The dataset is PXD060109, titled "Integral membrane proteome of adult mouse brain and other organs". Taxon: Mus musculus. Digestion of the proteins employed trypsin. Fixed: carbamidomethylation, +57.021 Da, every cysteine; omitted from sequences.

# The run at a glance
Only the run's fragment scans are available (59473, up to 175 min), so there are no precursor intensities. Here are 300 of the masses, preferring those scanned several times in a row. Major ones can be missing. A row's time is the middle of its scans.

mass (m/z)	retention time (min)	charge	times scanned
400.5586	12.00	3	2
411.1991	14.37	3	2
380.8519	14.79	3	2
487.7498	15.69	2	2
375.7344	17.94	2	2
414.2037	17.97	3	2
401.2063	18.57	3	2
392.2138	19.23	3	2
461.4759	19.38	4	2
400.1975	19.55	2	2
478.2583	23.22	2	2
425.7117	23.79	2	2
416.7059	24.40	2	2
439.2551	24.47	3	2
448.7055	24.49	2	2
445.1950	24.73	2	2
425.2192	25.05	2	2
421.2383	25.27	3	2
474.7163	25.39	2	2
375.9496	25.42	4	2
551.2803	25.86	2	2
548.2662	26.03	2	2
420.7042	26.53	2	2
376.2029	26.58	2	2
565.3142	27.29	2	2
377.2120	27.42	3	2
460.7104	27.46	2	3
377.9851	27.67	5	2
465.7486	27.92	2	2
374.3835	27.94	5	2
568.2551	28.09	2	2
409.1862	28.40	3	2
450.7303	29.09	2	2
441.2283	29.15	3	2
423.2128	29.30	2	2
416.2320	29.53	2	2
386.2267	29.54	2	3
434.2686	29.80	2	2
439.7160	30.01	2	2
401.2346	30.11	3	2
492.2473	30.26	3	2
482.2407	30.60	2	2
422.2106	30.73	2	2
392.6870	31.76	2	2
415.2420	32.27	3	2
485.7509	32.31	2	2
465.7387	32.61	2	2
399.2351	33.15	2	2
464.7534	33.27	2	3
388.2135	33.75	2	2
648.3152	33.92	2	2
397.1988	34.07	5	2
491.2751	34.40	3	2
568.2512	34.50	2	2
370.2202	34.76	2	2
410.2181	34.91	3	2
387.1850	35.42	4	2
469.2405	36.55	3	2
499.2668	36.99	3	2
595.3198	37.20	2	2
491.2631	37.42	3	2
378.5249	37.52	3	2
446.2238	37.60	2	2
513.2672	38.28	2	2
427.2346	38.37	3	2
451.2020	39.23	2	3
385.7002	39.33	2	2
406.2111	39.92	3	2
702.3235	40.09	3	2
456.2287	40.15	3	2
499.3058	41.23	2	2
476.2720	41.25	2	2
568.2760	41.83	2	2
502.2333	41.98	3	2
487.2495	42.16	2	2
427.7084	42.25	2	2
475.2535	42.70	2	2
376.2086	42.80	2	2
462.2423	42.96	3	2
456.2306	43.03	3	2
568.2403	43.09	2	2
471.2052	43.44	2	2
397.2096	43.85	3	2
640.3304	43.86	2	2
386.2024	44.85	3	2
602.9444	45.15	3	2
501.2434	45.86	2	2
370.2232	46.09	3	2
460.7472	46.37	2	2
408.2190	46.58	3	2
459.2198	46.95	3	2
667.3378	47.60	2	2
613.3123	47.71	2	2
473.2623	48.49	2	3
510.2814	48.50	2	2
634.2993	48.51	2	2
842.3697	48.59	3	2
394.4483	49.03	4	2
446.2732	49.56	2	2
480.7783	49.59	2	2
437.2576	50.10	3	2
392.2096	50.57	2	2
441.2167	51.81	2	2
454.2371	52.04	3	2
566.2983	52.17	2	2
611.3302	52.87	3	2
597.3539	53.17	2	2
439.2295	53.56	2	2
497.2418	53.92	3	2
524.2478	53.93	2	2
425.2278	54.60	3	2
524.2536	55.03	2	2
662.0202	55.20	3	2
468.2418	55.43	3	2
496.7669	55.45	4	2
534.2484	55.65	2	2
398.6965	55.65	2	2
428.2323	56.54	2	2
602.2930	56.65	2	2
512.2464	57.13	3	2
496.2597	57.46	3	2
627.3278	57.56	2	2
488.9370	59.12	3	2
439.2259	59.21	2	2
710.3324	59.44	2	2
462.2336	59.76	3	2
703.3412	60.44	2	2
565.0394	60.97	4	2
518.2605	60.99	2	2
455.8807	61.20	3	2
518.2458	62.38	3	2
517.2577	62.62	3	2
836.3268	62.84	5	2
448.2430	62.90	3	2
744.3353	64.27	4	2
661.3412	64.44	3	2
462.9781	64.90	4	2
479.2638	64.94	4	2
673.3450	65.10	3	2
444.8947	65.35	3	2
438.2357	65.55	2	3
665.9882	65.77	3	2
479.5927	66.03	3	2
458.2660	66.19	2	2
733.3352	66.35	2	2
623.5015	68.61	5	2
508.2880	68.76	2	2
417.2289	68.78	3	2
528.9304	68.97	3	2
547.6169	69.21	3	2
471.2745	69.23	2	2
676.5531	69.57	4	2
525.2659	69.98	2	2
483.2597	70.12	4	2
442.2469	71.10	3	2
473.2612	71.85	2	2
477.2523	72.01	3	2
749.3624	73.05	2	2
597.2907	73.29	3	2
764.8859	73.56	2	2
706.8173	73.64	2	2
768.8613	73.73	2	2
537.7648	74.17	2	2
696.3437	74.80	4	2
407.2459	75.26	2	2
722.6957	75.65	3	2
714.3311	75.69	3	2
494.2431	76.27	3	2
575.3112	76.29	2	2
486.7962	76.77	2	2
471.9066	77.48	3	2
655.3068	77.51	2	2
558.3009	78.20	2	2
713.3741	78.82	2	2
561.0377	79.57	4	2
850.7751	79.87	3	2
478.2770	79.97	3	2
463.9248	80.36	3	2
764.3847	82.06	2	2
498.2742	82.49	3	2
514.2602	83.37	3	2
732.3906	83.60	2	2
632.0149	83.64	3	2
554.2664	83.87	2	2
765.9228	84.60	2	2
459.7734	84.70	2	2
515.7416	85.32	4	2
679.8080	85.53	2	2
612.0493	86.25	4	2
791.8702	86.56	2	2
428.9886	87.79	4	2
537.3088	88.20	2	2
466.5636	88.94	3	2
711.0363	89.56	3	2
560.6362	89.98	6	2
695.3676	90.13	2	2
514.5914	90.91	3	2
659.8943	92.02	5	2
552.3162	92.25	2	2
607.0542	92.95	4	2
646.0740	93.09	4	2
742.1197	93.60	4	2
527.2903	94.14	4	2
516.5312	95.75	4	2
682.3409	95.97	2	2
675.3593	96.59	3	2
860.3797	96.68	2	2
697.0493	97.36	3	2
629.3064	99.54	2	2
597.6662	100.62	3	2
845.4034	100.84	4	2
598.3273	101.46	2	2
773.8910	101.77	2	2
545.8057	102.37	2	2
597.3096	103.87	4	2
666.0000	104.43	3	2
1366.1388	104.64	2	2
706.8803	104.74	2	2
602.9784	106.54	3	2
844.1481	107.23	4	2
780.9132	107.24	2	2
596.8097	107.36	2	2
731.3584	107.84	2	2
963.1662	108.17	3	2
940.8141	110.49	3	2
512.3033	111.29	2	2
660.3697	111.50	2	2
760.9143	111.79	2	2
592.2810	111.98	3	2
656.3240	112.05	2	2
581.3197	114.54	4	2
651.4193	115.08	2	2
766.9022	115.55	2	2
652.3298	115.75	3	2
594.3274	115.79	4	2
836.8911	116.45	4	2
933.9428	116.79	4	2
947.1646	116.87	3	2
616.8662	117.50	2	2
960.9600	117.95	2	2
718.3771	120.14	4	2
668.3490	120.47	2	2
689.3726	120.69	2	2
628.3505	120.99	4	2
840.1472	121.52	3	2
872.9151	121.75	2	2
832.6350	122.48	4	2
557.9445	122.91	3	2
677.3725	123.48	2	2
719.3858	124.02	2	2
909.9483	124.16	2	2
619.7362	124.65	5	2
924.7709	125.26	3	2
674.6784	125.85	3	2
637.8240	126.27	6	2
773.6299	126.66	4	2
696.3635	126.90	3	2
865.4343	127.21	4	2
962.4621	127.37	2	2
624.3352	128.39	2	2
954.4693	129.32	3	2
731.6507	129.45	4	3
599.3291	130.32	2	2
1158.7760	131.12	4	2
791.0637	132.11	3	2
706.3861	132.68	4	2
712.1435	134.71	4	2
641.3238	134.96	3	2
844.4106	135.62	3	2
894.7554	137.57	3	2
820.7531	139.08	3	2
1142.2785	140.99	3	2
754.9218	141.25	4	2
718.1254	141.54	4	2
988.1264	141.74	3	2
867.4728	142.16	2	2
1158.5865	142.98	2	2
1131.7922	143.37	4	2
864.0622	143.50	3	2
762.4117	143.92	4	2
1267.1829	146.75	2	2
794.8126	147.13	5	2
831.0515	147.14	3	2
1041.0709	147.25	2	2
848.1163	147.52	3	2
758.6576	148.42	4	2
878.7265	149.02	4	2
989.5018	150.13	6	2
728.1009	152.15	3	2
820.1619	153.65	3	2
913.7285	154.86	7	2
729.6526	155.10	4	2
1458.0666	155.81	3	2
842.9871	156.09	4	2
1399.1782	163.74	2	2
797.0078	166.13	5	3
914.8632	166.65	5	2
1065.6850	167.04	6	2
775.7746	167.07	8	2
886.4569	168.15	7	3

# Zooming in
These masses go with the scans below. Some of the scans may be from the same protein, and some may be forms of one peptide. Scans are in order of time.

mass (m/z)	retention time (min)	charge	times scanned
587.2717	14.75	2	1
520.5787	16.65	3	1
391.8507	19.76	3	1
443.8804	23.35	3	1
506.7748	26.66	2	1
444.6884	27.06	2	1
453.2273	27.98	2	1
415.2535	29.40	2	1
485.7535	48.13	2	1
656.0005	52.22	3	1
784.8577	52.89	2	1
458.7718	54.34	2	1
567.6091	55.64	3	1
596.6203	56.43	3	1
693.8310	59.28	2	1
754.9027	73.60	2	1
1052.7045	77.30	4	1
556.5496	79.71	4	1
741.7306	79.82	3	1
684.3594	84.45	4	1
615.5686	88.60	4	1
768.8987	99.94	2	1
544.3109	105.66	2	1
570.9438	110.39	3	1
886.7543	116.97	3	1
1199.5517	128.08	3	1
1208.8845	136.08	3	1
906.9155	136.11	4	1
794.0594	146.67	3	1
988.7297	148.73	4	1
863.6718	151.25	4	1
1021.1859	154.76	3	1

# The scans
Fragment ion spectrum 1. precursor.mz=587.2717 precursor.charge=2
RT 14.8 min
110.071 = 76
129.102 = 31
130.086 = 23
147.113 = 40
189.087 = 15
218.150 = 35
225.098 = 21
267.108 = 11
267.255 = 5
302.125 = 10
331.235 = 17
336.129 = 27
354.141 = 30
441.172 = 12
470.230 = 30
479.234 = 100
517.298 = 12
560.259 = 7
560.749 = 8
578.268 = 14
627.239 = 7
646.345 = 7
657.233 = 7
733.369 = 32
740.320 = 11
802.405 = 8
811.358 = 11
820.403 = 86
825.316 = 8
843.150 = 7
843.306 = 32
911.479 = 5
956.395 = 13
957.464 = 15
Possible peptides:
1. SEHSSEGELAK (prob. 0.99)
Source protein: Basigin (Bsg, P18572)
Identified fragments: 479.234 = y9++, 820.403 = y8, 110.071 = immonium H, 147.113 = y1, 218.150 = y2, 733.369 = y7, 843.306 = b8, 129.102 = y1-H2O, 470.230 = y9-H2O++, 354.141 = b3, 336.129 = b3-H2O, 130.086 = y1-NH3, 225.098 = HS internal, 331.235 = y3, 189.087 = a2, 957.464 = y9, 578.268 = prec-H2O++, 956.395 = b9, 517.298 = y5, 441.172 = b4, 267.108 = EH internal, 646.345 = y6

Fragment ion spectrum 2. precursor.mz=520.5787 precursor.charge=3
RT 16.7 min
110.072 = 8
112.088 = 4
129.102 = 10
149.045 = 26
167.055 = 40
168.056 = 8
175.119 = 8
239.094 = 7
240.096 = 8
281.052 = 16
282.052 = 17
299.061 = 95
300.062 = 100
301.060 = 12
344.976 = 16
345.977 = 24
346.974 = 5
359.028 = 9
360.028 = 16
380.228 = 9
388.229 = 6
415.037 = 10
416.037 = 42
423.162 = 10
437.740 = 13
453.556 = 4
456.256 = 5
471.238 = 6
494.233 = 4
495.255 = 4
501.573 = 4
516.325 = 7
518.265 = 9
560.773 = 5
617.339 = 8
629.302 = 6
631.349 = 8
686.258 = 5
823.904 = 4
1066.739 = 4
Possible peptides:
1. GSGTHMN[+0.9840]DKDKNVR (prob. 0.90)
Source protein: Basigin (Bsg, P18572)
Identified fragments: 437.740 = y7++, 380.228 = y6++, 110.072 = immonium H, 631.349 = y5, 175.119 = y1, 516.325 = y4, 629.302 = y10++, 388.229 = y3, 686.258 = b7, 560.773 = y9++, 495.255 = y8++, 501.573 = y13+++, 453.556 = y11+++, 112.088 = immonium R-NH3

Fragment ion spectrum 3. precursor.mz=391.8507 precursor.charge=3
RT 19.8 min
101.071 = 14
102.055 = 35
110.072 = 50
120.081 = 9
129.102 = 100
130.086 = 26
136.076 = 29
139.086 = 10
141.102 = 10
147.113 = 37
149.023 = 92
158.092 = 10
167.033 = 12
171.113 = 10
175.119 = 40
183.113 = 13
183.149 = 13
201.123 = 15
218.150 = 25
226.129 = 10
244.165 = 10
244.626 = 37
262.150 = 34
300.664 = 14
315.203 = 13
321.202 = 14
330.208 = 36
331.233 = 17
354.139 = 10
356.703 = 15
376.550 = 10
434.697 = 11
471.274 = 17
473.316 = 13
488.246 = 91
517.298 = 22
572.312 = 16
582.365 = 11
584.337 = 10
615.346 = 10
Same neutral mass as scan 1, at another charge, but 5 min later. Recurring here: that scan's b3, y1, y2, y3 and y5.
Possible peptides:
1. SEHSSEGELAK (prob. 0.99)
Source protein: Basigin (Bsg, P18572)
Identified fragments: 129.102 = y1-H2O, 110.072 = immonium H, 147.113 = y1, 102.055 = immonium E, 130.086 = y1-NH3, 218.150 = y2, 517.298 = y5, 331.233 = y3, 201.123 = y2-NH3, 354.139 = b3

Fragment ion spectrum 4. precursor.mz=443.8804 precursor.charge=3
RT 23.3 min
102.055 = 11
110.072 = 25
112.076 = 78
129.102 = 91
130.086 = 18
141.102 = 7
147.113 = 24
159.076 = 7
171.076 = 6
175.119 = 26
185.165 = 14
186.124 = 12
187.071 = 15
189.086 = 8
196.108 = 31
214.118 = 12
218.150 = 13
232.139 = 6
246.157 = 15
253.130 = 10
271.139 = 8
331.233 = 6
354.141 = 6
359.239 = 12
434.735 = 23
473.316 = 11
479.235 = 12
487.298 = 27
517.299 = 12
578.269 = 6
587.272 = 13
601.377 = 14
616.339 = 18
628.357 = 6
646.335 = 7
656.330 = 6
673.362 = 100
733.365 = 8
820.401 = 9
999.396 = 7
Possible peptides:
1. [+27.9949]-KSEHSSEGELAK (prob. 0.45)
2. K[+27.9949]SEHSSEGELAK (prob. 0.45)
Localization is not certain.
Source protein: Basigin (Bsg, P18572)
Identified fragments (best match): 129.102 = a1, 110.072 = immonium H, 147.113 = y1, 130.086 = y1-NH3, 218.150 = y2, 587.272 = y11++, 479.235 = y9++, 517.299 = y5, 102.055 = immonium E, 820.401 = y8, 733.365 = y7, 999.396 = b9, 646.335 = y6, 578.269 = y11-H2O++, 331.233 = y3, 354.141 = SEH internal

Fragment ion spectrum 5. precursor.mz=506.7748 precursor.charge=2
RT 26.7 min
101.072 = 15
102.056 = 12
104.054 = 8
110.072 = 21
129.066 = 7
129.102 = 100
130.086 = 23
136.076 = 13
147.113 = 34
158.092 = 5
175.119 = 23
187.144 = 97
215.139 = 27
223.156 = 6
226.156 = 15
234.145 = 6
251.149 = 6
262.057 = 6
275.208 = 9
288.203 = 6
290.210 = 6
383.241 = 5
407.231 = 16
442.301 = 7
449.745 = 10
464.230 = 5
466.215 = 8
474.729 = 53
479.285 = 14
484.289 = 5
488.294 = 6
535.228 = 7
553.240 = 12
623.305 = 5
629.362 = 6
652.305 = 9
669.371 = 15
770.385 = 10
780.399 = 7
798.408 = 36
Possible peptides:
1. TLEANTHVK (prob. 0.99)
Source protein: Tropomodulin-3 (Tmod3, Q9JHJ0)
Identified fragments: 129.102 = y1-H2O, 187.144 = a2, 798.408 = y7, 147.113 = y1, 215.139 = b2, 130.086 = y1-NH3, 110.072 = immonium H, 669.371 = y6, 102.056 = immonium E, 780.399 = y7-H2O, 383.241 = y3, 484.289 = y4

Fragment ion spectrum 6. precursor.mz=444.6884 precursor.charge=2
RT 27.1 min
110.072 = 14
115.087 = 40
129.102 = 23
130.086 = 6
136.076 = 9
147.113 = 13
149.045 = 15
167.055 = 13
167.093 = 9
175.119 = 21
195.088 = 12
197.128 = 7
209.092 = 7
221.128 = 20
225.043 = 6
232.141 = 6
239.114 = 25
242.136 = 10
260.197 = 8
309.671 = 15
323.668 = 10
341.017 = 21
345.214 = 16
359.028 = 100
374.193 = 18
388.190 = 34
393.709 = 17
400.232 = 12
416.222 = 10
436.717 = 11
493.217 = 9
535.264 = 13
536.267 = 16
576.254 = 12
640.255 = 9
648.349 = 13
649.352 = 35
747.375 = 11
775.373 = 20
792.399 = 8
Possible peptides:
1. TFM[+15.9949]CTGR (prob. 0.80)
Source protein: Delta(24)-sterol reductase (Dhcr24, Q8VCH6), if the peptide is right
Identified fragments: 175.119 = y1, 221.128 = a2, 576.254 = y5-CH4SO, 640.255 = y5, 493.217 = y4, 232.141 = y2

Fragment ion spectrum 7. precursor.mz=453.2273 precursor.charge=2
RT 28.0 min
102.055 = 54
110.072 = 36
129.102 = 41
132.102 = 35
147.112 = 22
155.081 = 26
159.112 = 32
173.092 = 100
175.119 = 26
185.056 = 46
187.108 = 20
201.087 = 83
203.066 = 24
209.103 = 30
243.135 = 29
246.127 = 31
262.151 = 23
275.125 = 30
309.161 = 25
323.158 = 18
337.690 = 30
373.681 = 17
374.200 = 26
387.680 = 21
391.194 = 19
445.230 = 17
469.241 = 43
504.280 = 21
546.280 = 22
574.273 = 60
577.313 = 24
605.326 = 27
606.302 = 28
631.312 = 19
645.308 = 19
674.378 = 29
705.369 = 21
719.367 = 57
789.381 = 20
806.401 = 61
Possible peptides:
1. AEVHHAEL (prob. 0.99)
Source protein: Stromal cell-derived factor 2 (Sdf2, Q9DCT5)
Identified fragments: 173.092 = a2, 201.087 = b2, 574.273 = b5, 102.055 = immonium E, 469.241 = y4, 110.072 = immonium H, 132.102 = y1, 243.135 = y2-H2O, 606.302 = y5, 546.280 = a5, 705.369 = y6, 387.680 = b7++, 645.308 = b6, 323.158 = b6++, 445.230 = VHHA internal
Probable co-eluting peptide: VSNTLESR, charge 2, m/z 453.24; its peaks: 175.119 = y1, 187.108 = b2, 262.151 = y2, 391.194 = y3, 504.280 = y4, 605.326 = y5, 719.367 = y6, 806.401 = y7

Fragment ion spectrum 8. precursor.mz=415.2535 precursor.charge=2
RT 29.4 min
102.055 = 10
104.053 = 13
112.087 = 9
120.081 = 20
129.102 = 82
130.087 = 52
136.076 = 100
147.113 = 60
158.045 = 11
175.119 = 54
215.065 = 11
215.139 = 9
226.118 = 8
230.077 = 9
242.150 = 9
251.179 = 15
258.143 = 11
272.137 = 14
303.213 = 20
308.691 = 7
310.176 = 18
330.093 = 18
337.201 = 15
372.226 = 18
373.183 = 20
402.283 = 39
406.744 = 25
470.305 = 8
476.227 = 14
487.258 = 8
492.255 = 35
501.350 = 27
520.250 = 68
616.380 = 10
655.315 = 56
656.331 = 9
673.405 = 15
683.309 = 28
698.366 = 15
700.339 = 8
Possible peptides:
1. RSILANR (prob. 0.30)
2. RLVTGQR (prob. 0.30)
More than one sequence is compatible with the scan.
Source protein: Organic solute transporter subunit beta (Slc51b, Q80WK2), if the peptide is right
Identified fragments (best match): 175.119 = y1, 406.744 = prec-NH3++, 337.201 = y6++, 673.405 = y6, 272.137 = y2-NH3, 112.087 = immonium R-NH3, 470.305 = b4

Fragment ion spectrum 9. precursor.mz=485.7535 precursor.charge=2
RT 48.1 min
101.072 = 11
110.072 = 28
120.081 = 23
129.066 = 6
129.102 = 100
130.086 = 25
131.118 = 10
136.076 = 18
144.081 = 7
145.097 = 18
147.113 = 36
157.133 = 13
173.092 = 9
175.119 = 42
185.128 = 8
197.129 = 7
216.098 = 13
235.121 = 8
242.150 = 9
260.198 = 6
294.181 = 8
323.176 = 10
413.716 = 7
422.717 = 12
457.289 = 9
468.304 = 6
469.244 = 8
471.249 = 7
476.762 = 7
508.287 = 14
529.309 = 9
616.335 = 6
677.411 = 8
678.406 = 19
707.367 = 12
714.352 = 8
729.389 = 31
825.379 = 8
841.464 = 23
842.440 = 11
Possible peptides:
1. KQDFSAFK (prob. 0.90)
Source protein: Metal transporter CNNM2 (Cnnm2, Q3TWN3)
Identified fragments: 129.102 = y1-H2O, 147.113 = y1, 130.086 = y1-NH3, 120.081 = immonium F, 101.072 = immonium Q, 714.352 = y6, 294.181 = y2, 825.379 = y7-NH3

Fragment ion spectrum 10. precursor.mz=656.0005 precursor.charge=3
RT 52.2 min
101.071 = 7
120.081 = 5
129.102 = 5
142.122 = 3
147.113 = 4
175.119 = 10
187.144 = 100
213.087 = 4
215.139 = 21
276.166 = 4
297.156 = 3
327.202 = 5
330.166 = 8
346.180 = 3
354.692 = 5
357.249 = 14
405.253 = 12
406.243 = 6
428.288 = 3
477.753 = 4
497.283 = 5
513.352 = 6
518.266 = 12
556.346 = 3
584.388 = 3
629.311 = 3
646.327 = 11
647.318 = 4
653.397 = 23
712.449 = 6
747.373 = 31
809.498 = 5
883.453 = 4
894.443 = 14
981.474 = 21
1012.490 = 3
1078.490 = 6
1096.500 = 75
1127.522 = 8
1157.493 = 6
Possible peptides:
1. RKPDQTLDEDDPGAAPLK (prob. 0.99)
Source protein: Basigin (Bsg, P18572)
Identified fragments: 653.397 = y7, 357.249 = y3, 1127.522 = y11, 101.071 = immonium Q, 497.283 = b4, 327.202 = y7++, 129.102 = y1-H2O, 354.692 = b6-H2O++, 477.753 = b8++, 147.113 = y1, 883.453 = y9, 556.346 = y6, 428.288 = y4, 1012.490 = y10
Probable co-eluting peptide: TIDSFTQNQTR, charge 2, m/z 655.82; its peaks: 175.119 = y1, 215.139 = b2, 276.166 = y2, 330.166 = b3, 518.266 = y4, 646.327 = y5, 747.373 = y6, 894.443 = y7, 981.474 = y8, 1096.500 = y9

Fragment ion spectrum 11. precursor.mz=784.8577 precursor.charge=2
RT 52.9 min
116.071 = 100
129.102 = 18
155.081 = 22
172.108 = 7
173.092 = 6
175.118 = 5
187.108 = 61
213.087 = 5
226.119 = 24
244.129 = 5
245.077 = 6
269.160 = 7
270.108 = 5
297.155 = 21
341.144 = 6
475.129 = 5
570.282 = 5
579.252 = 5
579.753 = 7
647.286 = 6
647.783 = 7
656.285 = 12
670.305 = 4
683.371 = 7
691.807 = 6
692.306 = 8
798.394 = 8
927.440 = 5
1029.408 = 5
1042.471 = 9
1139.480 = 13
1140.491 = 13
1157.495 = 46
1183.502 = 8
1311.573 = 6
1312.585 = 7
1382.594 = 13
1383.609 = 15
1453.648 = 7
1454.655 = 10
Possible peptides:
1. KPDQTLDEDDPGAAP (prob. 0.98)
Source protein: Basigin (Bsg, P18572)
Identified fragments: 116.071 = y1, 187.108 = y2, 1157.495 = b10, 226.119 = PGA internal, 155.081 = PG internal, 297.155 = y4-H2O, 1383.609 = b13 isotope, 1140.491 = b10-H2O isotope, 1382.594 = b13, 1139.480 = b10-H2O, 656.285 = b12++, 1454.655 = b14 isotope, 1042.471 = b9, 692.306 = b13++ isotope, 798.394 = b7, 1453.648 = b14, 683.371 = b6, 647.783 = b12-NH3++, 1312.585 = b12 isotope, 1311.573 = b12, 341.144 = PDQ internal, 691.807 = b13++, 647.286 = b12-H2O++, 245.077 = DE internal, 475.129 = DEDD internal, 927.440 = b8, 579.252 = b10++, 570.282 = b5, 213.087 = PD internal, 270.108 = DPG internal, 670.305 = PDQTLD internal

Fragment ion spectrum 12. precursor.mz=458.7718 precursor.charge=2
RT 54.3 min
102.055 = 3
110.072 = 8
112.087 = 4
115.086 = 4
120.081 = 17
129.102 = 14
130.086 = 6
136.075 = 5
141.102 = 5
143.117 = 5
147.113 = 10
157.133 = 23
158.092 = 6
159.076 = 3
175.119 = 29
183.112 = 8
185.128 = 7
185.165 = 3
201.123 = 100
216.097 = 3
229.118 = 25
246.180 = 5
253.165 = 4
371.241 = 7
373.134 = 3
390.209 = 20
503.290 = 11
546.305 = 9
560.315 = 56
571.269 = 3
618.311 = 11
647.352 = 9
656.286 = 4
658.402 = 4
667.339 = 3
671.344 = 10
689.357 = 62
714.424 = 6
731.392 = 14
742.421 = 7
Possible peptides:
1. LRFEPVR (prob. 0.85)
Source protein: Delta(24)-sterol reductase (Dhcr24, Q8VCH6)
Identified fragments: 175.119 = y1, 120.081 = immonium F, 647.352 = y5, 546.305 = b4, 371.241 = y3, 742.421 = b6, 158.092 = y1-NH3, 253.165 = b2-NH3, 112.087 = immonium R-NH3, 102.055 = immonium E

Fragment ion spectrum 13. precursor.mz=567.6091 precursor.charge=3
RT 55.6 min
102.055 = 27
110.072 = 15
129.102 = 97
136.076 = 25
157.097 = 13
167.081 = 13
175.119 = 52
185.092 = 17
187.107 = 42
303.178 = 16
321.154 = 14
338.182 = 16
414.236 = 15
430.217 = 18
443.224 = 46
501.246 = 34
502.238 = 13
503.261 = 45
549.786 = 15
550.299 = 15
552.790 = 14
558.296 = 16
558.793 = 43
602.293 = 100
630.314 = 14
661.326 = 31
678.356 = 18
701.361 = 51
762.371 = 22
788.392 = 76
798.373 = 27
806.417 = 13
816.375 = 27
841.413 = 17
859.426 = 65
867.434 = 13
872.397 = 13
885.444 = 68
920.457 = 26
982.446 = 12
Possible peptides:
1. GEKVEGSEPSVTYYR (prob. 0.99)
Source protein: Cytochrome b5 type B (Cyb5b, Q9CQX2)
Identified fragments: 602.293 = y4, 788.392 = y6, 885.444 = y7, 175.119 = y1, 701.361 = y5, 443.224 = y7++, 187.107 = SV internal, 501.246 = y3, 816.375 = b8, 102.055 = immonium E, 136.076 = immonium Y, 185.092 = PS internal, 338.182 = y2, 414.236 = b4, 321.154 = y2-NH3, 167.081 = PS-H2O internal, 157.097 = PS-CO internal, 867.434 = y7-H2O, 982.446 = b10-H2O

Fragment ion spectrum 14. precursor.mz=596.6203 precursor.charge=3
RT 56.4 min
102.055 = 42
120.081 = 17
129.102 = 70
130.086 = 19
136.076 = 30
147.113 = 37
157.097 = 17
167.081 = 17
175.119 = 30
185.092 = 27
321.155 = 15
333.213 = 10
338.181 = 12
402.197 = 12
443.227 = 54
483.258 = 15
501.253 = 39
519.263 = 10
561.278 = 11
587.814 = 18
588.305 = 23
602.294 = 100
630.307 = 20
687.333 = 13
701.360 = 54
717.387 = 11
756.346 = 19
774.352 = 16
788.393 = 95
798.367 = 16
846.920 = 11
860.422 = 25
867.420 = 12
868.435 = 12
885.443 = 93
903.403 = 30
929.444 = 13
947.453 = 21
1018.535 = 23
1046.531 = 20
Compared with scan 13, the neutral mass is about 87.03 Da heavier. Shared peaks include scan 13's y1, y2, y4, y5, y6, y7 and y7++. Moved by the same mass: that scan's b8 to 903.403 (b9 here).
Possible peptides:
1. SGEKVEGSEPSVTYYR (prob. 0.99)
Source protein: Cytochrome b5 type B (Cyb5b, Q9CQX2)
Identified fragments: 602.294 = y4, 788.393 = y6, 885.443 = y7, 443.227 = y7++, 701.360 = y5, 102.055 = immonium E, 903.403 = b9, 175.119 = y1, 136.076 = immonium Y, 185.092 = PS internal, 630.307 = b6, 756.346 = b8-H2O, 157.097 = PS-CO internal, 167.081 = PS-H2O internal, 798.367 = b15-H2O++, 774.352 = b8, 321.155 = y2-NH3, 483.258 = b5-H2O, 687.333 = b7, 338.181 = y2, 402.197 = b4

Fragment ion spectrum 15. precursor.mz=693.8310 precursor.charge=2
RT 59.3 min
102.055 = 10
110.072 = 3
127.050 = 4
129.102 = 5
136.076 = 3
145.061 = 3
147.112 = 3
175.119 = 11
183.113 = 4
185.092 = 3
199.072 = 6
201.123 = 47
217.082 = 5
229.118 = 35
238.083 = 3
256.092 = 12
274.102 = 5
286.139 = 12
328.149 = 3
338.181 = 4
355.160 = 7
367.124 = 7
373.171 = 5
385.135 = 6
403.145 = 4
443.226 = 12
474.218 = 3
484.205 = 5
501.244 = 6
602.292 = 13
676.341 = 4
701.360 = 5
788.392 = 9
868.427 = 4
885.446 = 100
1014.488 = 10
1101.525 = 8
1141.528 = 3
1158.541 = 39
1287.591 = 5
Relative to scan 13, the neutral mass is about 314.16 Da lighter. The peaks in common include scan 13's y1, y2, y3, y4, y5, y6, y7 and y7++.
Possible peptides:
1. VEGSEPSVTYYR (prob. 0.99)
Source protein: Cytochrome b5 type B (Cyb5b, Q9CQX2)
Identified fragments: 885.446 = y7, 201.123 = a2, 1158.541 = y10, 229.118 = b2, 602.292 = y4, 256.092 = EGS-H2O internal, 443.226 = y7++, 286.139 = b3, 175.119 = y1, 1014.488 = y8, 102.055 = immonium E, 788.392 = y6, 1101.525 = y9, 355.160 = b4-H2O, 199.072 = SE-H2O internal, 501.244 = y3, 1287.591 = y11, 484.205 = b5-H2O, 274.102 = EGS internal, 701.360 = y5, 373.171 = b4, 217.082 = SE internal, 403.145 = EGSE internal, 127.050 = GS-H2O internal, 338.181 = y2, 136.076 = immonium Y, 145.061 = GS internal, 185.092 = PS internal

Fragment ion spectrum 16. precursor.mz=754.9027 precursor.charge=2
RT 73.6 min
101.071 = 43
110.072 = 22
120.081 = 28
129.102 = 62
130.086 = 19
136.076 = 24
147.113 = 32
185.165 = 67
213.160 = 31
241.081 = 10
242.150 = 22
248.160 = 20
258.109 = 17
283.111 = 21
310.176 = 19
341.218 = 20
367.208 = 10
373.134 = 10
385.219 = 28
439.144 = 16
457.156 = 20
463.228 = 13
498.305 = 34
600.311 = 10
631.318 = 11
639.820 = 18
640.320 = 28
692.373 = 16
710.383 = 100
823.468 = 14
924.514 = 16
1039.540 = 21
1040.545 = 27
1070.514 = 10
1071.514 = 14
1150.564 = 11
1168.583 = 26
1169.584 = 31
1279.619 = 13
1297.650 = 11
Possible peptides:
1. VLQEDTLPDLHTK (prob. 0.99)
Source protein: Basigin (Bsg, P18572)
Identified fragments: 710.383 = y6, 185.165 = a2, 129.102 = y1-H2O, 101.071 = immonium Q, 498.305 = y4, 147.113 = y1, 1169.584 = y10 isotope, 213.160 = b2, 385.219 = y3, 640.320 = y11-H2O++ isotope, 1040.545 = y9 isotope, 1168.583 = y10, 242.150 = LQ internal, 110.072 = immonium H, 1039.540 = y9, 341.218 = b3, 248.160 = y2, 130.086 = y1-NH3, 639.820 = y11-H2O++, 258.109 = QE internal, 692.373 = y6-H2O, 924.514 = y8, 823.468 = y7, 1279.619 = y11-NH3, 463.228 = PDLH internal, 1150.564 = y10-H2O, 367.208 = y3-H2O, 373.134 = QED internal

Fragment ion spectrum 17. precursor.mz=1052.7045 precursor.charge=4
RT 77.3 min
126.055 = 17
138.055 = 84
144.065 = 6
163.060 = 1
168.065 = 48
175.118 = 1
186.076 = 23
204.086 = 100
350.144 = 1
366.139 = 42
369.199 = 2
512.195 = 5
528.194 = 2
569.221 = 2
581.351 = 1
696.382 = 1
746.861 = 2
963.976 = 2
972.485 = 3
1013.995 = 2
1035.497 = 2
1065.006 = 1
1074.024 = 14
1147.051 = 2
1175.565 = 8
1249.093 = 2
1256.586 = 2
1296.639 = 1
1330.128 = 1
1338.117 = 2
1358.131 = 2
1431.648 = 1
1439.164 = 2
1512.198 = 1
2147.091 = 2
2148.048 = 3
Possible peptides:
1. TQLTCSLNSSGVDIVGHR, glycosylated (about 2264 Da of glycan, composition uncertain) (prob. 0.90)
Source protein: Basigin (Bsg, P18572)
Identified fragments: 204.086 = ox HexNAc, 138.055 = ox HexNAc fragment, 168.065 = ox HexNAc-2H2O, 366.139 = ox HexHexNAc, 186.076 = ox HexNAc-H2O, 1074.024 = Y1++, 1175.565 = Y2++, 144.065 = ox HexNAc fragment, 512.195 = ox HexHexNAcFuc, 972.485 = Y0++, 1256.586 = Y3++, 369.199 = y3, 528.194 = ox Hex2HexNAc, 1147.051 = Y1+Fuc++, 581.351 = y5, 175.118 = y1, 696.382 = y6

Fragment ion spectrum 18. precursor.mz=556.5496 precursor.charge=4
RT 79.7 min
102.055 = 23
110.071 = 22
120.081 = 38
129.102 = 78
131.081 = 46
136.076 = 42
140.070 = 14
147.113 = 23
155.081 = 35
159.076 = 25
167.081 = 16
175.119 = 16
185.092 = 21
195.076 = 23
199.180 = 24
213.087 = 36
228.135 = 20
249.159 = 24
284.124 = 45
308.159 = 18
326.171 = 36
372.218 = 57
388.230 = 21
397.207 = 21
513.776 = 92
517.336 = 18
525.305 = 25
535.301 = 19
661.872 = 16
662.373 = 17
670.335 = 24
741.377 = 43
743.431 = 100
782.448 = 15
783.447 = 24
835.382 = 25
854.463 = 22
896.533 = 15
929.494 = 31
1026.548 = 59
Possible peptides:
1. ETLISEKPDLAPGEPELKEK (prob. 0.90)
Source protein: Organic solute transporter subunit beta (Slc51b, Q80WK2)
Identified fragments: 743.431 = y6, 513.776 = y9++, 129.102 = y1-H2O, 1026.548 = y9, 372.218 = y6++, 284.124 = PGE internal, 326.171 = b3-H2O, 213.087 = b2-H2O, 929.494 = y8, 102.055 = a1, 147.113 = y1, 854.463 = y7-H2O, 397.207 = PDLA internal, 517.336 = y4

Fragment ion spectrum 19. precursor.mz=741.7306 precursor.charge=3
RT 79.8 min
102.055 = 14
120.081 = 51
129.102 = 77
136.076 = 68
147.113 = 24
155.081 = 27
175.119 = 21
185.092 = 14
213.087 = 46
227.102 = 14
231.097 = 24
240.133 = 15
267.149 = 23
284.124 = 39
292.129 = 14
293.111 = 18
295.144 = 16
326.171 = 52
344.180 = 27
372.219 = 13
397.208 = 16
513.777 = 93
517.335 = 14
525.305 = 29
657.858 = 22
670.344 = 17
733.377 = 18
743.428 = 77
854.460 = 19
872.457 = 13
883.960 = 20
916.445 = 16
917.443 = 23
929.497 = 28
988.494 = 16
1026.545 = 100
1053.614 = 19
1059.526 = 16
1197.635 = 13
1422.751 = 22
The same neutral mass as scan 18, at another charge and at about the same time. Recurring here: that scan's y1, y4, y6, y6++, y8, y9 and y9++.
Possible peptides:
1. ETLISEKPDLAPGEPELKEK (prob. 0.99)
Source protein: Organic solute transporter subunit beta (Slc51b, Q80WK2)
Identified fragments: 1026.545 = y9, 513.777 = y9++, 743.428 = y6, 129.102 = y1-H2O, 326.171 = b3-H2O, 213.087 = b2-H2O, 284.124 = PGE internal, 929.497 = y8, 155.081 = PG internal, 344.180 = b3, 147.113 = y1, 231.097 = b2, 1422.751 = y13, 883.960 = y16++, 854.460 = y7-H2O, 397.208 = PDLA internal, 227.102 = EP internal, 517.335 = y4, 102.055 = a1, 372.219 = y6++, 1197.635 = b11

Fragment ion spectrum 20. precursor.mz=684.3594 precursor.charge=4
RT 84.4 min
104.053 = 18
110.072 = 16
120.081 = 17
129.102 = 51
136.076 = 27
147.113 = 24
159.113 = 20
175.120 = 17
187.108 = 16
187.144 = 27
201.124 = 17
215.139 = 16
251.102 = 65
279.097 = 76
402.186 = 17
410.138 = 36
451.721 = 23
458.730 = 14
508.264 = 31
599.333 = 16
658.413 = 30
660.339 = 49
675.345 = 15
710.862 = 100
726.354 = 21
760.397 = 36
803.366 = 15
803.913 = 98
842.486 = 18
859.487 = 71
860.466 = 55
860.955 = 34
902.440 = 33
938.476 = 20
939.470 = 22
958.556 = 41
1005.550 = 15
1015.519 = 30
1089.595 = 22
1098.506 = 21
Possible peptides:
1. FKHSSTDVLLSVTGEQYGRPISGQK (prob. 0.90)
Source protein: Stromal cell-derived factor 2 (Sdf2, Q9DCT5)
Identified fragments: 710.862 = y13++, 803.913 = y15++, 129.102 = y1-H2O, 660.339 = y12++, 760.397 = y14++, 902.440 = b8, 508.264 = b9++, 1015.519 = b9, 136.076 = immonium Y, 147.113 = y1, 451.721 = b8++, 159.113 = SV-CO internal, 842.486 = y8, 402.186 = b7++, 201.124 = LS internal, 120.081 = immonium F, 110.072 = immonium H, 187.108 = SV internal, 1005.550 = y9, 803.366 = b7

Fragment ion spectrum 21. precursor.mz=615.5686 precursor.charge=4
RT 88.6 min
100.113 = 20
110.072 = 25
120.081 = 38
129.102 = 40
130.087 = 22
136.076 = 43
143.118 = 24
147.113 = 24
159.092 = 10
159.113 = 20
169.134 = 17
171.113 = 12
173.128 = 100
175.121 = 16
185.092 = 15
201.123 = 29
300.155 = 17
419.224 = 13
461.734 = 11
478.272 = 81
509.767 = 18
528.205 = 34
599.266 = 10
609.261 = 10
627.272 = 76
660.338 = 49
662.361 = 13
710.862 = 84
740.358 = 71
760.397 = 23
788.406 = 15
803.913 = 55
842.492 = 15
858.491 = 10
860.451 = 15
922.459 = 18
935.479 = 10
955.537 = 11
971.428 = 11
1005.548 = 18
Compared with scan 20, this peptide measures about 275.16 Da lighter. Shared peaks include scan 20's y1, y8, y9, y12++, y13++, y14++ and y15++. Shifted by that mass: scan 20's b7 to 528.205 (b5 here), b8 to 627.272 (b6 here), b9 to 740.358 (b7 here).
Possible peptides:
1. HSSTDVLLSVTGEQYGRPISGQK (prob. 0.99)
Source protein: Stromal cell-derived factor 2 (Sdf2, Q9DCT5)
Identified fragments: 173.128 = LS-CO internal, 710.862 = y13++, 627.272 = b6, 740.358 = b7, 803.913 = y15++, 660.338 = y12++, 136.076 = immonium Y, 129.102 = y1-H2O, 528.205 = b5, 201.123 = LS internal, 110.072 = immonium H, 147.113 = y1, 760.397 = y14++, 130.087 = y1-NH3, 1005.548 = y9, 922.459 = b9-H2O, 842.492 = y8, 860.451 = y16++, 419.224 = y4, 461.734 = b9-H2O++, 609.261 = b6-H2O

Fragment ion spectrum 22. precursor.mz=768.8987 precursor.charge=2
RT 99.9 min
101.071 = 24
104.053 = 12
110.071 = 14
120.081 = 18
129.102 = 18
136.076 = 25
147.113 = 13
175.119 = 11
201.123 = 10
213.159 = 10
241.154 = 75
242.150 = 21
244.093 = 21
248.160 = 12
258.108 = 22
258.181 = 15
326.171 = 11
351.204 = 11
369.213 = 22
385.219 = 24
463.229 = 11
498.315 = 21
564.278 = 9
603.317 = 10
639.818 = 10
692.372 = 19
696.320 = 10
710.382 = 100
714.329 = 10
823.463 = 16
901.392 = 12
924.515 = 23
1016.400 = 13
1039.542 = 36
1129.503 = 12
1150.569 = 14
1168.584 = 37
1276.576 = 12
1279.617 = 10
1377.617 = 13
Relative to scan 16, the neutral mass is about 27.99 Da heavier. The peaks in common include that scan's y1, y2, y3, y6, y7, y8, y9 and y10. Shifted by that mass: that scan's b2 to 241.154, b3 to 369.213.
Possible peptides:
1. [+27.9949]-VLQEDTLPDLHTK (prob. 0.85)
Source protein: Basigin (Bsg, P18572)
Identified fragments: 710.382 = y6, 241.154 = b2, 1168.584 = y10, 1039.542 = y9, 101.071 = immonium Q, 385.219 = y3, 924.515 = y8, 369.213 = b3, 258.108 = QE internal, 242.150 = LQ internal, 692.372 = y6-H2O, 129.102 = y1-H2O, 823.463 = y7, 1150.569 = y10-H2O, 110.071 = immonium H, 147.113 = y1, 248.160 = y2, 326.171 = LPD internal, 351.204 = b3-H2O, 463.229 = PDLH internal, 714.329 = b6, 639.818 = y11-H2O++, 213.159 = a2, 1279.617 = y11-NH3, 696.320 = b6-H2O, 564.278 = PDLHT internal

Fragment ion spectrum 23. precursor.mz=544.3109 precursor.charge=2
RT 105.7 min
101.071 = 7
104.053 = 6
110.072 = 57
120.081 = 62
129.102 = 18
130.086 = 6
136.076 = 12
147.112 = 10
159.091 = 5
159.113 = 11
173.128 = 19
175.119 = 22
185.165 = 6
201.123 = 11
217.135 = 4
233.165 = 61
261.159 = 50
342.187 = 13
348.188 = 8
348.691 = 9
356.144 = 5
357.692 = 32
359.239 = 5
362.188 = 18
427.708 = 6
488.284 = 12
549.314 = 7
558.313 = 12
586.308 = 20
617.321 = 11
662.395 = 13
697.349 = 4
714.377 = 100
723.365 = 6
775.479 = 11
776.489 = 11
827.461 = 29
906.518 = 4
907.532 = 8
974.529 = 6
Possible peptides:
1. LFLPEELAR (prob. 0.99)
Source protein: Neuferricin (Cyb5d2, Q5SSH8)
Identified fragments: 714.377 = y6, 120.081 = immonium F, 233.165 = a2, 261.159 = b2, 357.692 = y6++, 827.461 = y7, 175.119 = y1, 488.284 = y4, 617.321 = y5, 348.691 = y6-H2O++, 974.529 = y8, 356.144 = PEE internal, 359.239 = y3, 697.349 = y6-NH3
Probable co-eluting peptide: RGQPFHMILFLNR, charge 3, m/z 543.63; its peaks: 342.187 = b3, 549.314 = y4, 586.308 = b5, 662.395 = y5, 723.365 = b6, 775.479 = y6, 906.518 = y7

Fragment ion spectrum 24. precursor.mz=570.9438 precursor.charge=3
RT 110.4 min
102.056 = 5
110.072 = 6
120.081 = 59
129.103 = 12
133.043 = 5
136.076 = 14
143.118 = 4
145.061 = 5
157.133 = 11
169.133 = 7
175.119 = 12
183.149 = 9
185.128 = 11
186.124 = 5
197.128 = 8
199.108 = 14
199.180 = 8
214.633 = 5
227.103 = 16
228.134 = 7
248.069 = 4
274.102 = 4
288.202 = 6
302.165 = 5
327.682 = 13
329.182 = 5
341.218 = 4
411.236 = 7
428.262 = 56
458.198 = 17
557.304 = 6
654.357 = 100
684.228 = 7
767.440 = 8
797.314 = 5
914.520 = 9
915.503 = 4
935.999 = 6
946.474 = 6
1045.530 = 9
Possible peptides:
1. SGEYSCIFLPEPVGR (prob. 0.99)
Source protein: Basigin (Bsg, P18572)
Identified fragments: 654.357 = y6, 120.081 = immonium F, 428.262 = y4, 227.103 = PE internal, 136.076 = immonium Y, 199.108 = PE-CO internal, 327.682 = y6++, 175.119 = y1, 197.128 = PV internal, 767.440 = y7, 684.228 = b6, 169.133 = PV-CO internal, 411.236 = y4-NH3, 557.304 = y5, 797.314 = b7, 214.633 = y4++, 102.056 = immonium E, 145.061 = b2, 133.043 = immonium C(cam), 248.069 = SC internal, 274.102 = b3

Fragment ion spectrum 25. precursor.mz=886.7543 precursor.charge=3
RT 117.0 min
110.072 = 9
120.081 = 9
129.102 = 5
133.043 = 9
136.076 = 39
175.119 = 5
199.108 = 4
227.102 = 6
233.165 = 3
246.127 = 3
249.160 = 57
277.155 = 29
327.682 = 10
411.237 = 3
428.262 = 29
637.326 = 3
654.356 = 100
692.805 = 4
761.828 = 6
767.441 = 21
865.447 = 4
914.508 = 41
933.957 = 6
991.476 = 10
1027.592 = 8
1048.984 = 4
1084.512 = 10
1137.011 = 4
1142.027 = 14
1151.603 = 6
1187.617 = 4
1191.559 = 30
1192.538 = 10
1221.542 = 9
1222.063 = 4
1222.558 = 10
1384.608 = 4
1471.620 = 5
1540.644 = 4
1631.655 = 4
Against scan 24, the neutral mass is about 947.43 Da heavier. The peaks in common include that scan's y1, y4, y6, y6++ and y7. Moved by the same mass: scan 24's b3 to 1221.542 (b11 here), b6 to 1631.655 (b14 here).
Possible peptides:
1. YIVDADDRSGEYSCIFLPEPVGR (prob. 0.99)
Source protein: Basigin (Bsg, P18572)
Identified fragments: 654.356 = y6, 249.160 = a2, 914.508 = y8, 136.076 = immonium Y, 1191.559 = y21++, 428.262 = y4, 277.155 = b2, 767.441 = y7, 1142.027 = y20++, 1084.512 = y19++, 327.682 = y6++, 991.476 = y17++, 133.043 = immonium C(cam), 120.081 = immonium F, 1221.542 = b11, 1027.592 = y9, 227.102 = PE internal, 933.957 = y16++, 175.119 = y1, 1471.620 = b13, 1187.617 = y10, 1048.984 = y18++, 1631.655 = b14, 1384.608 = b12, 199.108 = PE-CO internal, 692.805 = b12++, 411.237 = y4-NH3, 637.326 = y6-NH3

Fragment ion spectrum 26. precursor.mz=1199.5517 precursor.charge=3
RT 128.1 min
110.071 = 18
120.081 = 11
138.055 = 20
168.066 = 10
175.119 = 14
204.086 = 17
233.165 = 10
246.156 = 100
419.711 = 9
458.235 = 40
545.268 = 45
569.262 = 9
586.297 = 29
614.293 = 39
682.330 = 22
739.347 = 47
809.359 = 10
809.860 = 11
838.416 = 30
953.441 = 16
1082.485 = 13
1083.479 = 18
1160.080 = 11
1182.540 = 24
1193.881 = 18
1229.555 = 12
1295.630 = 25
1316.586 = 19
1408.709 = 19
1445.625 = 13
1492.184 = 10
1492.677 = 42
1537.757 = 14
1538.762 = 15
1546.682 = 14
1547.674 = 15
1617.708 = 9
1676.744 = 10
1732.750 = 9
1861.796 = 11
Possible peptides:
1. FLSEHPGGEEVLLEQAGADATESFEDVGHSPDAR (prob. 0.99)
Source protein: Cytochrome b5 type B (Cyb5b, Q9CQX2)
Identified fragments: 246.156 = y2, 739.347 = y7, 545.268 = y5, 458.235 = y4, 614.293 = b5, 838.416 = y8, 586.297 = a5, 1295.630 = b12, 1182.540 = b11, 682.330 = y6, 1316.586 = y12, 1408.709 = b13, 1193.881 = prec-NH3+++, 110.071 = immonium H, 1083.479 = b10, 953.441 = y9, 1538.762 = b14 isotope, 1547.674 = y14 isotope, 1537.757 = b14, 1546.682 = y14, 175.119 = y1, 1445.625 = y13, 1082.485 = y10, 1229.555 = y11, 120.081 = immonium F, 809.860 = y15++ isotope, 233.165 = a2, 1492.184 = y29++, 809.359 = y15++, 1617.708 = y15, 1732.750 = y16, 419.711 = y8++

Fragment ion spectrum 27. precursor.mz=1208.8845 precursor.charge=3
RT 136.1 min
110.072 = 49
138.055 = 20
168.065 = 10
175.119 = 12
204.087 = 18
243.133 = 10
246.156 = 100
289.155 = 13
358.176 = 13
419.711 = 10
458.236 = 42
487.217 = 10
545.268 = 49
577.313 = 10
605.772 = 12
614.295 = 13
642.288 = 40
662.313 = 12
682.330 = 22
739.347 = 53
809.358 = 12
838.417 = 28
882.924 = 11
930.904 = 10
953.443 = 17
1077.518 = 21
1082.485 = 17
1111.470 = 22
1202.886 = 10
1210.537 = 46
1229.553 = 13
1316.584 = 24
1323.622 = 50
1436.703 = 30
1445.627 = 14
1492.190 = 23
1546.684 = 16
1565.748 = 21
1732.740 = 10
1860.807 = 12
Against scan 26, this peptide measures about 28.00 Da heavier. Shared peaks include scan 26's y10, y11, y12, y13, y14, y15++, y16 and y29++. Shifted by that mass: that scan's b5 to 642.288, b10 to 1111.470, b11 to 1210.537, b12 to 1323.622, b13 to 1436.703.
Possible peptides:
1. [+27.9949]-FLSEHPGGEEVLLEQAGADATESFEDVGHSPDAR (prob. 0.75)
Source protein: Cytochrome b5 type B (Cyb5b, Q9CQX2), if the peptide is right
Identified fragments: 246.156 = y2, 739.347 = b6, 1323.622 = b12, 545.268 = y5, 110.072 = immonium H, 1210.537 = b11, 458.236 = y4, 642.288 = b5, 1436.703 = b13, 838.417 = y8, 1316.584 = y12, 1492.190 = y29++, 1111.470 = b10, 682.330 = y6, 1565.748 = b14, 1082.485 = y10, 953.443 = y9, 1546.684 = y14, 1445.627 = y13, 358.176 = b3-H2O, 614.295 = a5, 1229.553 = y11, 289.155 = b2, 662.313 = b12++, 175.119 = y1, 605.772 = b11++, 1860.807 = y18, 809.358 = y15++, 882.924 = b16++, 487.217 = b4-H2O, 243.133 = LE internal, 419.711 = y8++, 930.904 = y18++, 1202.886 = prec-H2O+++, 1732.740 = y16

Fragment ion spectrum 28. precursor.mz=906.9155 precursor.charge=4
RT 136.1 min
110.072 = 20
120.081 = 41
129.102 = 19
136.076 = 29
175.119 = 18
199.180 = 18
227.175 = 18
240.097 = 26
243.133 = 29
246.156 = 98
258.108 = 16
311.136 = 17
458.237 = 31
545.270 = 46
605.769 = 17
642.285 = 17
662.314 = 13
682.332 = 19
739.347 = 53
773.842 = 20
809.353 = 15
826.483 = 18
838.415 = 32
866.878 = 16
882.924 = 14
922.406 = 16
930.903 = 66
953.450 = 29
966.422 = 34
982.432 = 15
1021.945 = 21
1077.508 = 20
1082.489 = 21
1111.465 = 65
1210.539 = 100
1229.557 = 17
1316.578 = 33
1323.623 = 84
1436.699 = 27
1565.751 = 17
Compared with scan 26, the neutral mass is about 28.00 Da heavier. Shared peaks include that scan's y5, y6, y8, y9, y10, y11, y12 and y15++. Moved by the same mass: scan 26's b5 to 642.285, b10 to 1111.465, b11 to 1210.539, b12 to 1323.623, b13 to 1436.699.
Possible peptides:
1. [+27.9949]-FLSEHPGGEEVLLEQAGADATESFEDVGHSPDAR (prob. 0.65)
2. FLS[+27.9949]EHPGGEEVLLEQAGADATESFEDVGHSPDAR (prob. 0.05)
Localization is not certain.
Source protein: Cytochrome b5 type B (Cyb5b, Q9CQX2), if the peptide is right
Identified fragments (best match): 1210.539 = b11, 246.156 = y2, 1323.623 = b12, 930.903 = y18++, 1111.465 = b10, 739.347 = b6, 545.270 = y5, 120.081 = immonium F, 966.422 = y19++, 1316.578 = y12, 838.415 = y8, 458.237 = y4, 953.450 = y9, 243.133 = LE internal, 1436.699 = b13, 240.097 = EQ-H2O internal, 1021.945 = y20-NH3++, 1082.489 = y10, 773.842 = y14++, 110.072 = immonium H, 682.332 = y6, 175.119 = y1, 199.180 = LL-CO internal, 227.175 = LL internal, 1565.751 = b14, 642.285 = b5, 1229.557 = y11, 605.769 = b11++, 258.108 = EQ internal, 922.406 = y18-NH3++, 866.878 = y16++, 809.353 = y15++, 982.432 = b9, 882.924 = b16++, 662.314 = b12++

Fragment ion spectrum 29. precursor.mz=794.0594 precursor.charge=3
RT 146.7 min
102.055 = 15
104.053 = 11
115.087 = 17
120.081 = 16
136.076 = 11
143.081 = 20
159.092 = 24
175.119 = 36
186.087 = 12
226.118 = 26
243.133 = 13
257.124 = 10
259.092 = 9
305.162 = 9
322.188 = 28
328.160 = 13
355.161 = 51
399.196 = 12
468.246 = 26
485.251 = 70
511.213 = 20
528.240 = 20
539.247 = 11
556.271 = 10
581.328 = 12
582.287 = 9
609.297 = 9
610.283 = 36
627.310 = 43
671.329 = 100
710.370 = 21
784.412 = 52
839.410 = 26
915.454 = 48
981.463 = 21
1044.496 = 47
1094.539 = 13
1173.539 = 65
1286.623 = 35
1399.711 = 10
Possible peptides:
1. AAANAEVPQELLEEMLWYFR (prob. 0.99)
Source protein: Organic solute transporter subunit beta (Slc51b, Q80WK2)
Identified fragments: 671.329 = y4, 485.251 = y3, 1173.539 = y8, 784.412 = y5, 355.161 = PQE internal, 915.454 = y6, 1044.496 = y7, 627.310 = b7, 175.119 = y1, 610.283 = b7-NH3, 1286.623 = y9, 322.188 = y2, 468.246 = PQEL internal, 226.118 = PQ internal, 159.092 = immonium W, 710.370 = PQELLE internal, 981.463 = b10, 528.240 = b6, 511.213 = b6-NH3, 143.081 = b2, 115.087 = a2, 120.081 = immonium F, 102.055 = immonium E, 328.160 = b4, 243.133 = EL internal, 1094.539 = b11, 186.087 = AN internal, 581.328 = PQELL internal, 399.196 = b5, 136.076 = immonium Y, 104.053 = immonium M, 257.124 = AAN internal, 1399.711 = y10, 259.092 = EE internal, 305.162 = y2-NH3, 609.297 = b7-H2O

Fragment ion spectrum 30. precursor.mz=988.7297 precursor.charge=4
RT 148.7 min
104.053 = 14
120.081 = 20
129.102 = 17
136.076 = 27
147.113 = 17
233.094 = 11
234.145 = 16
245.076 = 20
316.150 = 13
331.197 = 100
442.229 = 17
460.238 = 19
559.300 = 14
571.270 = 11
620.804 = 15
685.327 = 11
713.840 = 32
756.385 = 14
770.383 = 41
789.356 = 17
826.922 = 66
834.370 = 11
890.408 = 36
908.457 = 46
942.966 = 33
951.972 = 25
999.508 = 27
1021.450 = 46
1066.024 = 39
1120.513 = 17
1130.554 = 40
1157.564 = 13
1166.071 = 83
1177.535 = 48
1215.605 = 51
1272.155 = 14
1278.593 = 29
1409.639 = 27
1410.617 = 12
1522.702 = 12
Possible peptides:
1. ESQRLENHFVEGLLYSLDEAVIMTGVMTDDVEPSK (prob. 0.99)
Source protein: Delta(24)-sterol reductase (Dhcr24, Q8VCH6)
Identified fragments: 331.197 = y3, 1166.071 = b20++, 826.922 = b14++, 1215.605 = b21++, 1177.535 = y11, 1021.450 = y9, 908.457 = b15++, 770.383 = b13++, 1130.554 = b19++, 1066.024 = b18++, 890.408 = y8, 942.966 = b16-H2O++, 713.840 = b12++, 1278.593 = y12, 999.508 = b17-H2O++, 136.076 = immonium Y, 1409.639 = y13, 951.972 = b16++, 120.081 = immonium F, 245.076 = DE internal, 460.238 = y4, 1120.513 = y10, 442.229 = y4-H2O, 789.356 = y7, 147.113 = y1, 129.102 = y1-H2O, 234.145 = y2, 620.804 = b10++, 559.300 = y5, 104.053 = immonium M, 1272.155 = b22++, 316.150 = SLD internal, 1157.564 = b20-NH3++, 1522.702 = y14, 233.094 = MT internal, 685.327 = b11++, 571.270 = b9++

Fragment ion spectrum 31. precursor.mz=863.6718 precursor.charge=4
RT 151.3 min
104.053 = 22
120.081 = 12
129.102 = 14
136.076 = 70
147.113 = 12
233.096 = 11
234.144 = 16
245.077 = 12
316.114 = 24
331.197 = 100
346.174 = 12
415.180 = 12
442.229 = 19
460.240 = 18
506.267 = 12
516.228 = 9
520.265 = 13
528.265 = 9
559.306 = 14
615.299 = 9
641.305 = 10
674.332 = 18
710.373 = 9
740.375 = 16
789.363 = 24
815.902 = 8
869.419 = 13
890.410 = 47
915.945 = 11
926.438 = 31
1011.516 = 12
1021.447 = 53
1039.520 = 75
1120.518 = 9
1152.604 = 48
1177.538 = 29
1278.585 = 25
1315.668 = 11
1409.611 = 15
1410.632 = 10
Compared with scan 30, this peptide measures about 500.23 Da lighter. Shared peaks include scan 30's y5, y7, y8, y9, y10, y11, y12 and y13. Moved by the same mass, divided by the ion's charge: that scan's b13++ to 520.265 (b9++ here), b18++ to 815.902 (b14++ here), b20++ to 915.945 (b16++ here).
Possible peptides:
1. LENHFVEGLLYSLDEAVIMTGVMTDDVEPSK (prob. 0.99)
Source protein: Delta(24)-sterol reductase (Dhcr24, Q8VCH6)
Identified fragments: 331.197 = y3, 1039.520 = b9, 136.076 = immonium Y, 1021.447 = y9, 1152.604 = b10, 890.410 = y8, 926.438 = b8, 1177.538 = y11, 1278.585 = y12, 316.114 = DEA internal, 789.363 = y7, 104.053 = immonium M, 442.229 = y4-H2O, 674.332 = y6, 460.240 = y4, 740.375 = b6, 234.144 = y2, 1409.611 = y13, 129.102 = y1-H2O, 559.306 = y5, 520.265 = b9++, 869.419 = b7, 147.113 = y1, 245.077 = DE internal, 120.081 = immonium F, 415.180 = DEAV internal, 233.096 = MT internal, 915.945 = b16++, 1315.668 = b11, 641.305 = b5, 1120.518 = y10, 815.902 = b14++

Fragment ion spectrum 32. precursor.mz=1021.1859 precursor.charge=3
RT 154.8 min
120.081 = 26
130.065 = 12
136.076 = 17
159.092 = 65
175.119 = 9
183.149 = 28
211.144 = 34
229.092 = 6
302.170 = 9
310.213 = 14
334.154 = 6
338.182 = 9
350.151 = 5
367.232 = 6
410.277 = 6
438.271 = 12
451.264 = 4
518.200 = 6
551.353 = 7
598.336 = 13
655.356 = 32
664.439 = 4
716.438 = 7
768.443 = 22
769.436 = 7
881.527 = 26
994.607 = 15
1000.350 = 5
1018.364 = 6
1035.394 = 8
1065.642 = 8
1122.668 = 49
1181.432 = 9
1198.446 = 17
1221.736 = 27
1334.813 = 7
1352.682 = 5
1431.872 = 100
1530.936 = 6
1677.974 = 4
Possible peptides:
1. NNSCQSSWAYWFVPIVGAILIGFLYR (prob. 0.99)
Source protein: Cytochrome b5 type B (Cyb5b, Q9CQX2)
Identified fragments: 1431.872 = y13, 159.092 = immonium W, 1122.668 = y10, 211.144 = PI internal, 655.356 = y5, 183.149 = PI-CO internal, 1221.736 = y11, 120.081 = immonium F, 881.527 = y7, 768.443 = y6, 136.076 = immonium Y, 1198.446 = b10, 994.607 = y8, 310.213 = VPI internal, 598.336 = y4, 438.271 = PIVGA internal, 175.119 = y1, 338.182 = y2, 1181.432 = b10-NH3, 1065.642 = y9, 1035.394 = b9, 1334.813 = y12, 551.353 = PIVGAI internal, 716.438 = y13++, 1018.364 = b9-NH3, 334.154 = WF internal, 1530.936 = y14, 367.232 = PIVG internal, 229.092 = b2, 350.151 = YW internal, 451.264 = y3

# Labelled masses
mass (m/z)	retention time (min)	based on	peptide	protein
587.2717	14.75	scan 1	SEHSSEGELAK	Bsg
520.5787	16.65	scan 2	GSGTHMN[+0.9840]DKDKNVR	Bsg
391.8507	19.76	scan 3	SEHSSEGELAK	Bsg
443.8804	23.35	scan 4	[+27.9949]-KSEHSSEGELAK (site uncertain)	Bsg
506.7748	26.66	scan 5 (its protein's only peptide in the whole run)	TLEANTHVK	Tmod3 (rests on one peptide)
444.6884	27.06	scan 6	TFM[+15.9949]CTGR (uncertain)	Dhcr24, if the peptide is right
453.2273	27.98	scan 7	AEVHHAEL	Sdf2
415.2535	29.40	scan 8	RSILANR (only a guess)	Slc51b, if the peptide is right
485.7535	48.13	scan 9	KQDFSAFK	Cnnm2
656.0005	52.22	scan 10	RKPDQTLDEDDPGAAPLK	Bsg
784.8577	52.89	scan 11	KPDQTLDEDDPGAAP	Bsg
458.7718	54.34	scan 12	LRFEPVR	Dhcr24
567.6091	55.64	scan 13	GEKVEGSEPSVTYYR	Cyb5b
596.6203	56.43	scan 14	SGEKVEGSEPSVTYYR	Cyb5b
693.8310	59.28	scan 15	VEGSEPSVTYYR	Cyb5b
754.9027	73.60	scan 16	VLQEDTLPDLHTK	Bsg
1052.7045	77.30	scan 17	TQLTCSLNSSGVDIVGHR carrying about 2264 Da of N-glycan of unsettled composition	Bsg
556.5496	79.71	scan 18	ETLISEKPDLAPGEPELKEK	Slc51b
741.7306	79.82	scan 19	ETLISEKPDLAPGEPELKEK	Slc51b
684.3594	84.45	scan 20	FKHSSTDVLLSVTGEQYGRPISGQK	Sdf2
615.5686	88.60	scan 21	HSSTDVLLSVTGEQYGRPISGQK	Sdf2
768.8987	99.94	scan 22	[+27.9949]-VLQEDTLPDLHTK	Bsg
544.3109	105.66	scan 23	LFLPEELAR	Cyb5d2
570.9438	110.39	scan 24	SGEYSCIFLPEPVGR	Bsg
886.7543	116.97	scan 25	YIVDADDRSGEYSCIFLPEPVGR	Bsg
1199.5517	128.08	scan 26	FLSEHPGGEEVLLEQAGADATESFEDVGHSPDAR	Cyb5b
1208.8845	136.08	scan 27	[+27.9949]-FLSEHPGGEEVLLEQAGADATESFEDVGHSPDAR (uncertain)	Cyb5b, if the peptide is right
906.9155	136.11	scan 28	[+27.9949]-FLSEHPGGEEVLLEQAGADATESFEDVGHSPDAR (uncertain)	Cyb5b, if the peptide is right
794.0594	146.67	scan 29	AAANAEVPQELLEEMLWYFR	Slc51b
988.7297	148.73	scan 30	ESQRLENHFVEGLLYSLDEAVIMTGVMTDDVEPSK	Dhcr24
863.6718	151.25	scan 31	LENHFVEGLLYSLDEAVIMTGVMTDDVEPSK	Dhcr24
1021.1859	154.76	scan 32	NNSCQSSWAYWFVPIVGAILIGFLYR	Cyb5b

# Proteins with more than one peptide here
- Scans 1, 2, 3, 4, 10, 11, 16, 17, 22, 24 and 25: 9 peptides of Basigin (Bsg, P18572). These scans cover residues 153-170, 177-212, 228-239 and 353-384 of its 389 residues.
- Scans 7, 20 and 21: 3 peptides of Stromal cell-derived factor 2 (Sdf2, Q9DCT5). These scans cover residues 150-174 and 204-211 of its 211 residues.
- Scans 12, 30 and 31: 3 peptides of Delta(24)-sterol reductase (Dhcr24, Q8VCH6). These scans cover residues 240-246 and 258-292 of its 516 residues. Scan 6 may belong here too.
- Scans 13, 14, 15, 26 and 32: 5 peptides of Cytochrome b5 type B (Cyb5b, Q9CQX2). These scans cover residues 9-24, 51-84 and 112-137 of its 146 residues. Scans 27 and 28 may belong here too.
- Scans 18, 19 and 29: 2 peptides of Organic solute transporter subunit beta (Slc51b, Q80WK2). These scans cover residues 8-27 and 94-113 of its 128 residues. Scan 8 may belong here too.